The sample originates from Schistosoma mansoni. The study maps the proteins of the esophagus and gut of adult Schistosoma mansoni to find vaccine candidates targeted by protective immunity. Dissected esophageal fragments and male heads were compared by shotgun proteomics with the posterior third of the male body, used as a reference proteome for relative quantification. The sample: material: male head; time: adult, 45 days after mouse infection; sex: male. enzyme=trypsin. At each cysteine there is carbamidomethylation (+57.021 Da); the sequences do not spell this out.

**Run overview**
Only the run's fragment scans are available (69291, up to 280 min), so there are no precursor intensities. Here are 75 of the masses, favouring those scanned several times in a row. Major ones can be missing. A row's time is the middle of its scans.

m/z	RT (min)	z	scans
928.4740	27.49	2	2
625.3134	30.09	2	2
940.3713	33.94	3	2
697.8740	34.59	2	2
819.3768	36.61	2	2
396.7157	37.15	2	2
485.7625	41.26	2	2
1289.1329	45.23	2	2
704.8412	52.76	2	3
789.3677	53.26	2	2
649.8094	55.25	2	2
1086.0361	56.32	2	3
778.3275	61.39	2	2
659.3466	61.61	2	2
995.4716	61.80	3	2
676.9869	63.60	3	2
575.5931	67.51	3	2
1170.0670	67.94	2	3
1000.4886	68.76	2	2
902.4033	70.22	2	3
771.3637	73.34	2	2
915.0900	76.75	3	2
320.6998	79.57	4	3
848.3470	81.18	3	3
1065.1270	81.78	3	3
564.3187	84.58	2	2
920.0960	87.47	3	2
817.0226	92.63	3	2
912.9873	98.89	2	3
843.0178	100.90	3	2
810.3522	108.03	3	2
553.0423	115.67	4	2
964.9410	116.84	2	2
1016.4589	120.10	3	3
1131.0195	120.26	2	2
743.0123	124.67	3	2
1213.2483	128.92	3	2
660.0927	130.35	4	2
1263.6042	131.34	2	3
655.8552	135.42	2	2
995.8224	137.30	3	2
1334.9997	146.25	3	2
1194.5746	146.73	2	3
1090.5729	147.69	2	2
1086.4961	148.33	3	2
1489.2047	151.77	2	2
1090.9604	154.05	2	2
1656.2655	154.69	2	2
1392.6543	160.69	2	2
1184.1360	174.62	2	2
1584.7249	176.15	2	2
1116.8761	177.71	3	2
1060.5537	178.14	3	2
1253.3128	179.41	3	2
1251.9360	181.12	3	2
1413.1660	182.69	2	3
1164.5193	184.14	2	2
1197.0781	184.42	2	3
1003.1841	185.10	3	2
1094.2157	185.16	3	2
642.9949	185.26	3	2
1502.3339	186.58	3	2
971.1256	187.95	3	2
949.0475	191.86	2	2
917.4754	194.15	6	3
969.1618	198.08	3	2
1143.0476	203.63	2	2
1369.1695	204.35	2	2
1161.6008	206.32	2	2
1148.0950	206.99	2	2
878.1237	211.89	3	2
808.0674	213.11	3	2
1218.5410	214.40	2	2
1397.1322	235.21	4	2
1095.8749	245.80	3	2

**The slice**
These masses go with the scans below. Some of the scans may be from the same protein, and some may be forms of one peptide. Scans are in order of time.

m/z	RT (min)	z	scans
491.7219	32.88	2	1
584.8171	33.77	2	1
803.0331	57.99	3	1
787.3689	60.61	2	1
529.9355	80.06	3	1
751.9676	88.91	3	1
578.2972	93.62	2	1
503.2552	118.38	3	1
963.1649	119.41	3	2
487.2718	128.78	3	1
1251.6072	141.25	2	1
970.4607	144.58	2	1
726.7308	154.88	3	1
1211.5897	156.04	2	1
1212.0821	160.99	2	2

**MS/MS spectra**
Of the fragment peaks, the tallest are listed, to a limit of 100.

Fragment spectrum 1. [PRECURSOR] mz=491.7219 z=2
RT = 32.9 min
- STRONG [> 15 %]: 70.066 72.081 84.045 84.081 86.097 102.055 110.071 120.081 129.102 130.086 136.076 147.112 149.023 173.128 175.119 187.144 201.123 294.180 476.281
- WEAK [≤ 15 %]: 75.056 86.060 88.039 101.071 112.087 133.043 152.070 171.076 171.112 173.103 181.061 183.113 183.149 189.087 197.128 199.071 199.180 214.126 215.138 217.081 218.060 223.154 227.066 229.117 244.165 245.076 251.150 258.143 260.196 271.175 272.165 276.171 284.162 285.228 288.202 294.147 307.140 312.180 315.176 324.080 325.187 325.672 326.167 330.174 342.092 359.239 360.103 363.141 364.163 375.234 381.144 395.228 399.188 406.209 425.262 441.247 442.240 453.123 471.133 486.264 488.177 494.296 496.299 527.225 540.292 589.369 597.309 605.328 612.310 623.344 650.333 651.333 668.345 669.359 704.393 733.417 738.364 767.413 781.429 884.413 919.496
Peptide matches:
1. EDDEVTFK (99%)
Marked peaks:
  147.11 y1
  294.18 y2
  395.23 y3
  494.30 y4
  623.34 y5
  738.36 y6
  245.08 b2
  360.10 b3
  129.10 y1-H2O
  130.09 y1-NH3
  276.17 y2-H2O
  476.28 y4-H2O
  605.33 y5-H2O
  227.07 b2-H2O
  342.09 b3-H2O
  471.13 b4-H2O
  102.06 a1
  217.08 a2
  72.08 imm. V
  84.05 imm. E-H2O
  84.08 imm. K-NH3
  88.04 imm. D
  120.08 imm. F

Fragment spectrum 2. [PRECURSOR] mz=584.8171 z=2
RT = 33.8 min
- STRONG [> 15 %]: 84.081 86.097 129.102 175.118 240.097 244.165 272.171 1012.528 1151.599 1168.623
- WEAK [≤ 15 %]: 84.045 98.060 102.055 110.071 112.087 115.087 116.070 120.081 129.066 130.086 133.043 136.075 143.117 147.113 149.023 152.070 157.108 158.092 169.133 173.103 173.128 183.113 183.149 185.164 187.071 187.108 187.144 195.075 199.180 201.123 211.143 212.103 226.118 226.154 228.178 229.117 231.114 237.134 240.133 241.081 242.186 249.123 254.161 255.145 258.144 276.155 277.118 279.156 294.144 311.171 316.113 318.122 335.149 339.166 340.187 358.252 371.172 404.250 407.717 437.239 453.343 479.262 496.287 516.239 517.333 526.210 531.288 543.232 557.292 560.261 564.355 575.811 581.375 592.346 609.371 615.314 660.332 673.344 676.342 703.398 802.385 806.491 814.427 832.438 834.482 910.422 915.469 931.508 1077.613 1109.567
Peptide matches:
1. RPECLGPALR (90%)
Marked peaks:
  175.12 y1
  915.47 y8
  1012.53 y9
  254.16 b2
  543.23 b4
  157.11 y1-H2O
  158.09 y1-NH3
  496.29 y5-NH3
  609.37 y6-NH3
  237.13 b2-NH3
  526.21 b4-NH3
  575.81 parent-H2O²⁺
  1168.62 parent
  84.05 imm. E-H2O
  86.10 imm. L/I
  102.06 imm. E
  112.09 imm. R-NH3
  133.04 imm. C(cam)

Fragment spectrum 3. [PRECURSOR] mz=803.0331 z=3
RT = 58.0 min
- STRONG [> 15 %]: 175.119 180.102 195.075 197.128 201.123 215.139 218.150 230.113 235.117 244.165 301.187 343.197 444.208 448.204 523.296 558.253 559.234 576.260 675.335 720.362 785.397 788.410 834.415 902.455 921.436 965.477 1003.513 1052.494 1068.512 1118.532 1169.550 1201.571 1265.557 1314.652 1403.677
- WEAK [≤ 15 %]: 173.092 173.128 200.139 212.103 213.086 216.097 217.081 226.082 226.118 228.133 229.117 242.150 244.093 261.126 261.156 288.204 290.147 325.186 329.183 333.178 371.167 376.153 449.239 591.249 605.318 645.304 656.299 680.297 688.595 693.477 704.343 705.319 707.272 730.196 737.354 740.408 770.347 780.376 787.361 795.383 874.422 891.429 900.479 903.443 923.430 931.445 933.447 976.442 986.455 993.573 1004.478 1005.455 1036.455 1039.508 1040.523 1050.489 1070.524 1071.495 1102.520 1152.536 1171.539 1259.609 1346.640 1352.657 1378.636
Peptide matches:
1. FGLSNHCTSPHTFSNSSGINSR (90%)
Marked peaks:
  175.12 y1
  720.36 y7
  834.42 y8
  921.44 y9
  1068.51 y10
  1169.55 y11
  1403.68 y13
  787.36 b14²⁺
  903.44 y9-H2O
  1050.49 y10-H2O
  1152.54 y11-NH3
  645.30 y12-NH3²⁺
  737.35 y14-NH3²⁺
  1036.46 y19-H2O²⁺

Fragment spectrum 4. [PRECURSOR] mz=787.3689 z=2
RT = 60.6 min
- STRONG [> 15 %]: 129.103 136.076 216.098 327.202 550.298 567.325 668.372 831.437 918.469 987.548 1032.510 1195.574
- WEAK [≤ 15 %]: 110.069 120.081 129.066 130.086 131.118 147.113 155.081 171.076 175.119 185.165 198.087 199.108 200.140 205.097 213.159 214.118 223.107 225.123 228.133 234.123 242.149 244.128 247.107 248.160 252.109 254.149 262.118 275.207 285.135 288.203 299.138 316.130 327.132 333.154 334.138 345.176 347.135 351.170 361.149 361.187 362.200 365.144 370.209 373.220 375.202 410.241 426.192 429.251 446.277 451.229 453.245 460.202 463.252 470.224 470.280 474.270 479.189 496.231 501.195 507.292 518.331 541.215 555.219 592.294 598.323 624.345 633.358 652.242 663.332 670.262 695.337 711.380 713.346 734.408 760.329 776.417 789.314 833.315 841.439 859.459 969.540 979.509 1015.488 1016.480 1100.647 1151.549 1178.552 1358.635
Peptide matches:
1. GASYYNSYTPPPTR (99%)
Marked peaks:
  175.12 y1
  373.22 y3
  567.33 y5
  668.37 y6
  831.44 y7
  918.47 y8
  1032.51 y9
  1195.57 y10
  1358.64 y11
  129.07 b2
  216.10 b3
  453.25 y4-NH3
  550.30 y5-NH3
  451.23 y8-NH3²⁺
  1015.49 y9-NH3
  1178.55 y10-NH3
  198.09 b3-H2O
  361.15 b4-H2O
  199.11 int. TP
  299.14 int. YY-CO
  327.13 int. YY
  347.14 int. YNS-H2O
  365.14 int. YNS
  136.08 imm. Y
Probable second peptide in the scan: IVNFIPGVTDKDKK (2+, m/z 787.45): y1 147.11, b2 213.16, y2 275.21, b3 327.20, b4 474.27, y4 518.33, y5 633.36, y6 734.41, y9 987.55

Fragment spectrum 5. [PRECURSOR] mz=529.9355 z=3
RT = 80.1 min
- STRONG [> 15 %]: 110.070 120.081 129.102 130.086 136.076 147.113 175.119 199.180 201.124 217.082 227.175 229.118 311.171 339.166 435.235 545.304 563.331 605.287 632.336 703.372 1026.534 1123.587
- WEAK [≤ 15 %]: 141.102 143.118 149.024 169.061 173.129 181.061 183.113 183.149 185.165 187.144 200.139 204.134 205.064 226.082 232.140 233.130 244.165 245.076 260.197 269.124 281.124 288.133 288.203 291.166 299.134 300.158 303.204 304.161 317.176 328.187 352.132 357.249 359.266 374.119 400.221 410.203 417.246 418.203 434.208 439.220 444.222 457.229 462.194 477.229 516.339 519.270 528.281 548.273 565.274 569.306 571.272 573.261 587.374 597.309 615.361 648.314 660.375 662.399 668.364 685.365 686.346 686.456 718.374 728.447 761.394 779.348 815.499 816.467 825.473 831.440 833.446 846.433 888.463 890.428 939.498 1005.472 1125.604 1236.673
Peptide matches:
1. FGM(ox)LPSNYVKPYR (99%)
Marked peaks:
  175.12 y1
  435.24 y3
  563.33 y4
  662.40 y5
  939.50 y7
  1026.53 y8
  1123.59 y9
  1236.67 y10
  352.13 b3
  288.13 b3-CH4SO
  281.12 int. PSN-H2O
  299.13 int. PSN
  462.19 int. PSNY
  120.08 imm. F
  136.08 imm. Y

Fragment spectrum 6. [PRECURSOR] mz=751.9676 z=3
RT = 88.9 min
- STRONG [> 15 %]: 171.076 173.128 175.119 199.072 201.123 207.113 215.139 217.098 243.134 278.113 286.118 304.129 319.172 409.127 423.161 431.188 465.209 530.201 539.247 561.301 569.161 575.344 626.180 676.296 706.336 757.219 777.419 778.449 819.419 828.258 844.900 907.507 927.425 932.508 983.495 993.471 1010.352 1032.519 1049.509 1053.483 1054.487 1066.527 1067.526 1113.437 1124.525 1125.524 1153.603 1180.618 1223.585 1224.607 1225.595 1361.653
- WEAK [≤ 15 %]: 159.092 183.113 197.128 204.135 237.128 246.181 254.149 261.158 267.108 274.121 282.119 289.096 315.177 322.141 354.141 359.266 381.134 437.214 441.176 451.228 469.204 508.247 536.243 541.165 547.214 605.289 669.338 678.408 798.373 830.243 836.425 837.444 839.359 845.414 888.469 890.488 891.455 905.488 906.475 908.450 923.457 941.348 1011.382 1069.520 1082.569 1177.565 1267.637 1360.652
Peptide matches:
1. CQ(-nh3)HCGMALSICNYHGGYDK (60%)
Marked peaks:
  539.25 y5
  676.30 y6
  839.36 y7
  1113.44 y9
  409.13 b3
  569.16 b4
  626.18 b5
  757.22 b6
  828.26 b7
  941.35 b8
  1010.35 b9-H2O
  381.13 a3
  541.17 a4

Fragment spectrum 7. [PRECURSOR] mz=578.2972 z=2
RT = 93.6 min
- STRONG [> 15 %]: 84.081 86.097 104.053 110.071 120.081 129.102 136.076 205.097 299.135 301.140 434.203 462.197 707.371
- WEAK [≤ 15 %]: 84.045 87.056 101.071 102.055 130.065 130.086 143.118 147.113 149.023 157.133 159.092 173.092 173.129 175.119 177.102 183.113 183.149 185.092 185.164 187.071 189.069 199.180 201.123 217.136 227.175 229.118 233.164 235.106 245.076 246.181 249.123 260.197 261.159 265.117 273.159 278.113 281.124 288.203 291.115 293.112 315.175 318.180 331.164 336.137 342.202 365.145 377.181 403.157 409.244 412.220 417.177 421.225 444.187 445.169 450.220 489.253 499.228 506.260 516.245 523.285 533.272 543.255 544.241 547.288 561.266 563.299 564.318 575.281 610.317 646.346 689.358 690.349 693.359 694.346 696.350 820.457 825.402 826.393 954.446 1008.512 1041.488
Peptide matches:
1. FGMLPSNYVK (99%)
Marked peaks:
  147.11 y1
  246.18 y2
  409.24 y3
  523.29 y4
  610.32 y5
  707.37 y6
  820.46 y7
  1008.51 y9
  205.10 b2
  336.14 b3
  129.10 y1-H2O
  130.09 y1-NH3
  506.26 y4-NH3
  689.36 y6-H2O
  690.35 y6-NH3
  177.10 a2
  185.09 int. PS
  189.07 int. GM
  278.11 int. NY
  281.12 int. PSN-H2O
  299.14 int. PSN
  365.15 int. SNY
  377.18 int. NYV
  412.22 int. LPSN
  462.20 int. PSNY
  561.27 int. PSNYV
  84.08 imm. K-NH3
  86.10 imm. L/I
  87.06 imm. N
  104.05 imm. M
  120.08 imm. F
  136.08 imm. Y

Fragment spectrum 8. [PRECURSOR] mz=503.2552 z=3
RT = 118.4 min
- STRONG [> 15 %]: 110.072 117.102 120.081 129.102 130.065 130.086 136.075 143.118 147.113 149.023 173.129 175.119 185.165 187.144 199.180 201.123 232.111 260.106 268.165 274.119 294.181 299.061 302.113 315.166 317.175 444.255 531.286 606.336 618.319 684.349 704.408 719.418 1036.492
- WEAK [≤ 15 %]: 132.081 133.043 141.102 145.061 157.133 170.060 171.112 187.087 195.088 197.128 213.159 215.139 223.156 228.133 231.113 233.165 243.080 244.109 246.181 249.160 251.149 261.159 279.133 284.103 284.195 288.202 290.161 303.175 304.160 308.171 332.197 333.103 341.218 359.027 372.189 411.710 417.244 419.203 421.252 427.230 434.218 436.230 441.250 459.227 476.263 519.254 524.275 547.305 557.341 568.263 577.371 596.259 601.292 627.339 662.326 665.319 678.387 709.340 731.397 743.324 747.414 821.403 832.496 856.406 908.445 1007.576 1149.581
Peptide matches:
1. VCVLGASHGWFFK (99%)
Marked peaks:
  147.11 y1
  294.18 y2
  441.25 y3
  684.35 y5
  821.40 y6
  908.45 y7
  1036.49 y9
  1149.58 y10
  260.11 b2
  129.10 y1-H2O
  130.09 y1-NH3
  232.11 a2
  341.22 int. VLGA
  110.07 imm. H
  120.08 imm. F
  133.04 imm. C(cam)

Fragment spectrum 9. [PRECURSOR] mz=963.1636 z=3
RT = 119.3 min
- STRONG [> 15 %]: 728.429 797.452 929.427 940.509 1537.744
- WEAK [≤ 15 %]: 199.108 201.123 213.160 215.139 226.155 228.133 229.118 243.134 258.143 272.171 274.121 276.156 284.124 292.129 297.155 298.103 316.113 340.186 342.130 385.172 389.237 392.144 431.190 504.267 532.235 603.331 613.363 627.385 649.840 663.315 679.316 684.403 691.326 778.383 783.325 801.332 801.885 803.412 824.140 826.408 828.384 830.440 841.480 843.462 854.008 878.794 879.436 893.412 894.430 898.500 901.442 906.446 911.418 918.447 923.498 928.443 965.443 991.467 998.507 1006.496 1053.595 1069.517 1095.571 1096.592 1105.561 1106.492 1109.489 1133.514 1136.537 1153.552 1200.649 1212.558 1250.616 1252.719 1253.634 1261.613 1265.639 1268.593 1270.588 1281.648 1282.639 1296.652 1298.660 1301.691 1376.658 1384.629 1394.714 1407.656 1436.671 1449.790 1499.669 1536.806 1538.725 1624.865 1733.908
Peptide matches:
1. KPYCAAHTPKPTSFTFIPDTPELLR (99%)
Marked peaks:
  627.39 y5
  728.43 y6
  843.46 y7
  940.51 y8
  1053.60 y9
  1200.65 y10
  1301.69 y11
  1733.91 y15
  226.16 b2
  691.33 b6
  828.38 b7
  929.43 b8
  923.50 y8-NH3
  911.42 b8-H2O
  340.19 int. PEL

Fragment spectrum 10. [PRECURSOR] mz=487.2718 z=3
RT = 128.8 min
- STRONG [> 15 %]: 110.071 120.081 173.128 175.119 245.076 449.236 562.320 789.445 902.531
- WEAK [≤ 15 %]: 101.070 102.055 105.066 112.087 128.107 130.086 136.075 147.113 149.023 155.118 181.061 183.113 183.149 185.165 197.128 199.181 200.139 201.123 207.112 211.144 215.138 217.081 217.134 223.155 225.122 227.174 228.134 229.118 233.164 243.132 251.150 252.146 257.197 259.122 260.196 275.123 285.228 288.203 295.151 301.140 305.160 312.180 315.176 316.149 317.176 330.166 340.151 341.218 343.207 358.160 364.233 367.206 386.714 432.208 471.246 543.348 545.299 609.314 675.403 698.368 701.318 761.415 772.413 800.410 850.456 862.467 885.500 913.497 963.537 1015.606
Peptide matches:
1. SIDELLNLIHHR (99%)
Marked peaks:
  175.12 y1
  312.18 y2
  449.24 y3
  225.12 y3²⁺
  562.32 y4
  675.40 y5
  789.45 y6
  902.53 y7
  1015.61 y8
  201.12 b2
  316.15 b3
  295.15 y2-NH3
  432.21 y3-NH3
  772.41 y6-NH3
  386.71 y6-NH3²⁺
  885.50 y7-NH3
  183.11 b2-H2O
  173.13 a2
  199.18 int. LL-CO
  200.14 int. LN-CO
  215.14 int. EL-CO
  217.08 int. DE-CO
  223.16 int. IH-CO
  227.17 int. LL
  228.13 int. LN
  229.12 int. ID
  243.13 int. EL
  245.08 int. DE
  251.15 int. IH
  275.12 int. HH
  340.15 int. IDE-H2O
  341.22 int. LLN
  358.16 int. IDE
  364.23 int. LIH
  471.25 int. IDEL
  102.06 imm. E
  110.07 imm. H
  112.09 imm. R-NH3

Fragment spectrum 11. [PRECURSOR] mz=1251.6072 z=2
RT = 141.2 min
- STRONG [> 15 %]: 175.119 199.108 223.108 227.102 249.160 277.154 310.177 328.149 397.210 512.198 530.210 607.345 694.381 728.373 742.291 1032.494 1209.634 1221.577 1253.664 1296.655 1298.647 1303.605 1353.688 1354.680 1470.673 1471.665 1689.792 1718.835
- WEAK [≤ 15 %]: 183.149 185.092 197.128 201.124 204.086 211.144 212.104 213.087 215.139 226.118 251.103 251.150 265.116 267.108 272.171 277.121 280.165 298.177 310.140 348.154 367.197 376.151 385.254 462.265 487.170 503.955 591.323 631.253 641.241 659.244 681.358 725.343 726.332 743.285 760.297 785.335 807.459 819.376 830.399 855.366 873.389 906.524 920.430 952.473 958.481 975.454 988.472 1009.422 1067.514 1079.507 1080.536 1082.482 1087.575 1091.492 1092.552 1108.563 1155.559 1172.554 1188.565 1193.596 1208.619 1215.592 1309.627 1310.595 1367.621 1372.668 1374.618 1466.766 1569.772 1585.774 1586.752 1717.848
Peptide matches:
1. YLPETSDETIGSTSDVISPLSYK (99%)
Marked peaks:
  310.18 y2
  397.21 y3
  607.35 y5
  694.38 y6
  807.46 y7
  906.52 y8
  1209.63 y11
  1296.66 y12
  1353.69 y13
  1466.77 y14
  277.15 b2
  249.16 a2
  280.17 int. ISP-H2O
  298.18 int. ISP
  310.14 int. PET-H2O
  328.15 int. PET
  530.21 int. PETSD

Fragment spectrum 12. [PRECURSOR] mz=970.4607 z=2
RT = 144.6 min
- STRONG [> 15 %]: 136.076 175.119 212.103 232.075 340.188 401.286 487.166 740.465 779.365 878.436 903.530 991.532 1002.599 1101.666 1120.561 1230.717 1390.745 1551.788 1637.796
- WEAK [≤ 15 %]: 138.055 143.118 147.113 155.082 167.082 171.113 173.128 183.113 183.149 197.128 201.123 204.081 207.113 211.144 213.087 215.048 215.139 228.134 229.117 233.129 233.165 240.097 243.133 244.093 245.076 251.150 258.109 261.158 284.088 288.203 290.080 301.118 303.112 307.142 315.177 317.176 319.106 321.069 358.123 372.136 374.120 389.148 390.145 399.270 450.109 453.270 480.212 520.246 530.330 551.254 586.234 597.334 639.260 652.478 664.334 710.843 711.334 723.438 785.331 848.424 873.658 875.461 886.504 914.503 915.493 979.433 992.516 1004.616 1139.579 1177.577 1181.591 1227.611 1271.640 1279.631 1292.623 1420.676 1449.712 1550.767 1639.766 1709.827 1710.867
Peptide matches:
1. ACASCCEVVYPLELIR (99%)
Marked peaks:
  175.12 y1
  288.20 y2
  401.29 y3
  530.33 y4
  740.47 y6
  903.53 y7
  1002.60 y8
  1101.67 y9
  1230.72 y10
  1390.75 y11
  1550.77 y12
  1637.80 y13
  232.08 b2
  303.11 b3
  390.15 b4
  723.44 y6-NH3
  886.50 y7-NH3
  372.14 b4-H2O
  204.08 a2
  183.15 int. PL-CO
  201.12 int. EV-CO
  211.14 int. PL
  215.14 int. LE-CO
  229.12 int. EV
  243.13 int. LE
  290.08 int. CE
  319.11 int. CAS
  321.07 int. CC
  340.19 int. PLE
  389.15 int. CEV
  450.11 int. CCE
  453.27 int. PLEL
  136.08 imm. Y

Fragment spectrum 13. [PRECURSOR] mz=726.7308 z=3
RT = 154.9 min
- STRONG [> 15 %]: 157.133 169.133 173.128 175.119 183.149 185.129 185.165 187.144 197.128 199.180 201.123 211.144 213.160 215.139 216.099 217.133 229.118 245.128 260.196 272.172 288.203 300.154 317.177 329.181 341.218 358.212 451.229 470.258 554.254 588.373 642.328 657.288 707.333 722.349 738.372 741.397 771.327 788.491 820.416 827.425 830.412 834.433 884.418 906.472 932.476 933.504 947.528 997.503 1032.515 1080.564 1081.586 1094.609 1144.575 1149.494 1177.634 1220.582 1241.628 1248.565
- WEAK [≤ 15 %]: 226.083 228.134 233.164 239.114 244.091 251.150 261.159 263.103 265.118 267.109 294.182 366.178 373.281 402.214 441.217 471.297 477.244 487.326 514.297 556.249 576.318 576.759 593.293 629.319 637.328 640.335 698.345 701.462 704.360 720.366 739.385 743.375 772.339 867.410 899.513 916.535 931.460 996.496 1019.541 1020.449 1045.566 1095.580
Peptide matches:
1. AIDLSHTPALNEQSITNLLK (99%)
Marked peaks:
  260.20 y2
  373.28 y3
  187.14 y3²⁺
  487.33 y4
  588.37 y5
  701.46 y6
  788.49 y7
  916.54 y8
  185.13 b2
  300.15 b3
  637.33 b6
  738.37 b7
  906.47 b9
  1019.54 b10
  899.51 y8-NH3
  514.30 y9-H2O²⁺
  1045.57 y19-NH3²⁺
  720.37 b7-H2O
  157.13 a2

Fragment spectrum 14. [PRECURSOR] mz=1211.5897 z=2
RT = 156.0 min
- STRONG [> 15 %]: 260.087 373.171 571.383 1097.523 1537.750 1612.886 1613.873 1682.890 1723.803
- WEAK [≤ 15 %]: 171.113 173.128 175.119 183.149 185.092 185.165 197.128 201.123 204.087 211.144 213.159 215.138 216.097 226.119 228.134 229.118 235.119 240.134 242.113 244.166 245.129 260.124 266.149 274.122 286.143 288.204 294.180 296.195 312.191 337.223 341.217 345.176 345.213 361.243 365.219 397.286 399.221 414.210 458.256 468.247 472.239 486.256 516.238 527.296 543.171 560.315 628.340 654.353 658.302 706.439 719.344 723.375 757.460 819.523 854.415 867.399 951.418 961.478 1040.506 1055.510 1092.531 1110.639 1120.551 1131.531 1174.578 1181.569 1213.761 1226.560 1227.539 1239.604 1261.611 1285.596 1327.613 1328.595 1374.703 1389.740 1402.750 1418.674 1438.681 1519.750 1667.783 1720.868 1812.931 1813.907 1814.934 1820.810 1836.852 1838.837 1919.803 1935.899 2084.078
Peptide matches:
1. SGDIIVNGEPITEGWMYGTVQR (99%)
Marked peaks:
  175.12 y1
  560.32 y5
  723.38 y6
  854.42 y7
  1040.51 y8
  1097.52 y9
  1226.56 y10
  1327.61 y11
  1537.75 y13
  1723.80 y15
  260.09 b3
  373.17 b4
  486.26 b5
  1519.75 y13-H2O
  1820.81 y16-NH3
  468.25 b5-H2O
  345.18 a4
  173.13 int. TV-CO
  183.15 int. PI-CO
  185.17 int. IV-CO
  197.13 int. IT-H2O
  201.12 int. TV
  211.14 int. PI
  213.16 int. IV
  215.14 int. IT
  228.13 int. VQ
  229.12 int. DI
  294.18 int. PIT-H2O
  312.19 int. PIT
  399.22 int. GDII

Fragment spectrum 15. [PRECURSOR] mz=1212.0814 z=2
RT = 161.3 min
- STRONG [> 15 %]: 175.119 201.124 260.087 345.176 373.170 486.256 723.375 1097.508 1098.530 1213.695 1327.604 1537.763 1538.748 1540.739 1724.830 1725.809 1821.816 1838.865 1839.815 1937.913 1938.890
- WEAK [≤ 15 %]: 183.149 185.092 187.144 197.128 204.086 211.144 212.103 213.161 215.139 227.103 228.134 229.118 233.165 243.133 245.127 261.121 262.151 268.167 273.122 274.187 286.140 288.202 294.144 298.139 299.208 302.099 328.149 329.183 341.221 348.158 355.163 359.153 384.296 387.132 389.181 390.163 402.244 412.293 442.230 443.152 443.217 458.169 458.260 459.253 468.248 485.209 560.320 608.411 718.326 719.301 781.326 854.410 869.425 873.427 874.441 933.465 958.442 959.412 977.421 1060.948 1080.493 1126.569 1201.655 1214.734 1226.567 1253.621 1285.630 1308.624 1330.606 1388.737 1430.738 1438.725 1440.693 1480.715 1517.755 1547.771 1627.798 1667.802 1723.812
Relative to scan 14, the neutral mass is about 0.98 Da heavier. Shared peaks include scan 14's y5, y6, y7, y9, y10, y11, y13 and y15.
Peptide matches:
1. SGDIIVN(deam)GEPITEGWMYGTVQR (90%)
Marked peaks:
  175.12 y1
  402.24 y3
  560.32 y5
  723.38 y6
  854.41 y7
  1097.51 y9
  1226.57 y10
  1327.60 y11
  1440.69 y12
  1537.76 y13
  1723.81 y15
  1838.87 y16
  1937.91 y17
  260.09 b3
  373.17 b4
  486.26 b5
  1080.49 y9-NH3
  1821.82 y16-NH3
  355.16 b4-H2O
  468.25 b5-H2O
  1308.62 b13-H2O
  345.18 a4
  458.26 a5
  286.14 int. GDI
  302.10 int. N(deam)GE
  329.18 int. TVQ

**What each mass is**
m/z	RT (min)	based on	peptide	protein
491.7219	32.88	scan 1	EDDEVTFK	Putative nebulin (A0A5K4ESH2)
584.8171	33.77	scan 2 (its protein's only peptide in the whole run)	RPECLGPALR	Ryanodine receptor related (A0A3Q0KS03) (rests on one peptide)
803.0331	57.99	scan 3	FGLSNHCTSPHTFSNSSGINSR	Putative nebulin (A0A5K4ESH2)
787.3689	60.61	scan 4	GASYYNSYTPPPTR	Putative nebulin (A0A5K4ESH2)
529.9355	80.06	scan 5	FGM(ox)LPSNYVKPYR	Putative nebulin (A0A5K4ESH2)
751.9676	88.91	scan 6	CQ(-nh3)HCGMALSICNYHGGYDK (uncertain)	Putative nebulin (A0A5K4ESH2), if the peptide is right
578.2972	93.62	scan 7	FGMLPSNYVK	Putative nebulin (A0A5K4ESH2)
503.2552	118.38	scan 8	VCVLGASHGWFFK	F-box domain-containing protein (A0A5K4EXT5)
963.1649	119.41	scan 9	KPYCAAHTPKPTSFTFIPDTPELLR	Putative nebulin (A0A5K4ESH2)
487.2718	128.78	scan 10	SIDELLNLIHHR	F-box domain-containing protein (A0A5K4EXT5)
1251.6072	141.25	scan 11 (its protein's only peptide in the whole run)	YLPETSDETIGSTSDVISPLSYK	MFS domain-containing protein (A0A5K4F2H1) (rests on one peptide)
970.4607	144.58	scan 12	ACASCCEVVYPLELIR	Putative nebulin (A0A5K4ESH2)
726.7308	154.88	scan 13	AIDLSHTPALNEQSITNLLK	F-box domain-containing protein (A0A5K4EXT5)
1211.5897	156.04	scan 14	SGDIIVNGEPITEGWMYGTVQR	Putative nebulin (A0A5K4ESH2)
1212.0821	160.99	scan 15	SGDIIVN(deam)GEPITEGWMYGTVQR	Putative nebulin (A0A5K4ESH2)

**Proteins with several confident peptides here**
- Scans 1, 3, 4, 5, 7, 9, 12, 14 and 15: 8 peptides of Putative nebulin (A0A5K4ESH2). These scans cover residues 7-22, 54-78, 147-182, 287-316 and 320-332 of its 332 residues. Scan 6 may belong here too.
- Scans 8, 10 and 13: 3 peptides of F-box domain-containing protein (A0A5K4EXT5). These scans cover residues 87-98, 348-367 and 401-413 of its 516 residues.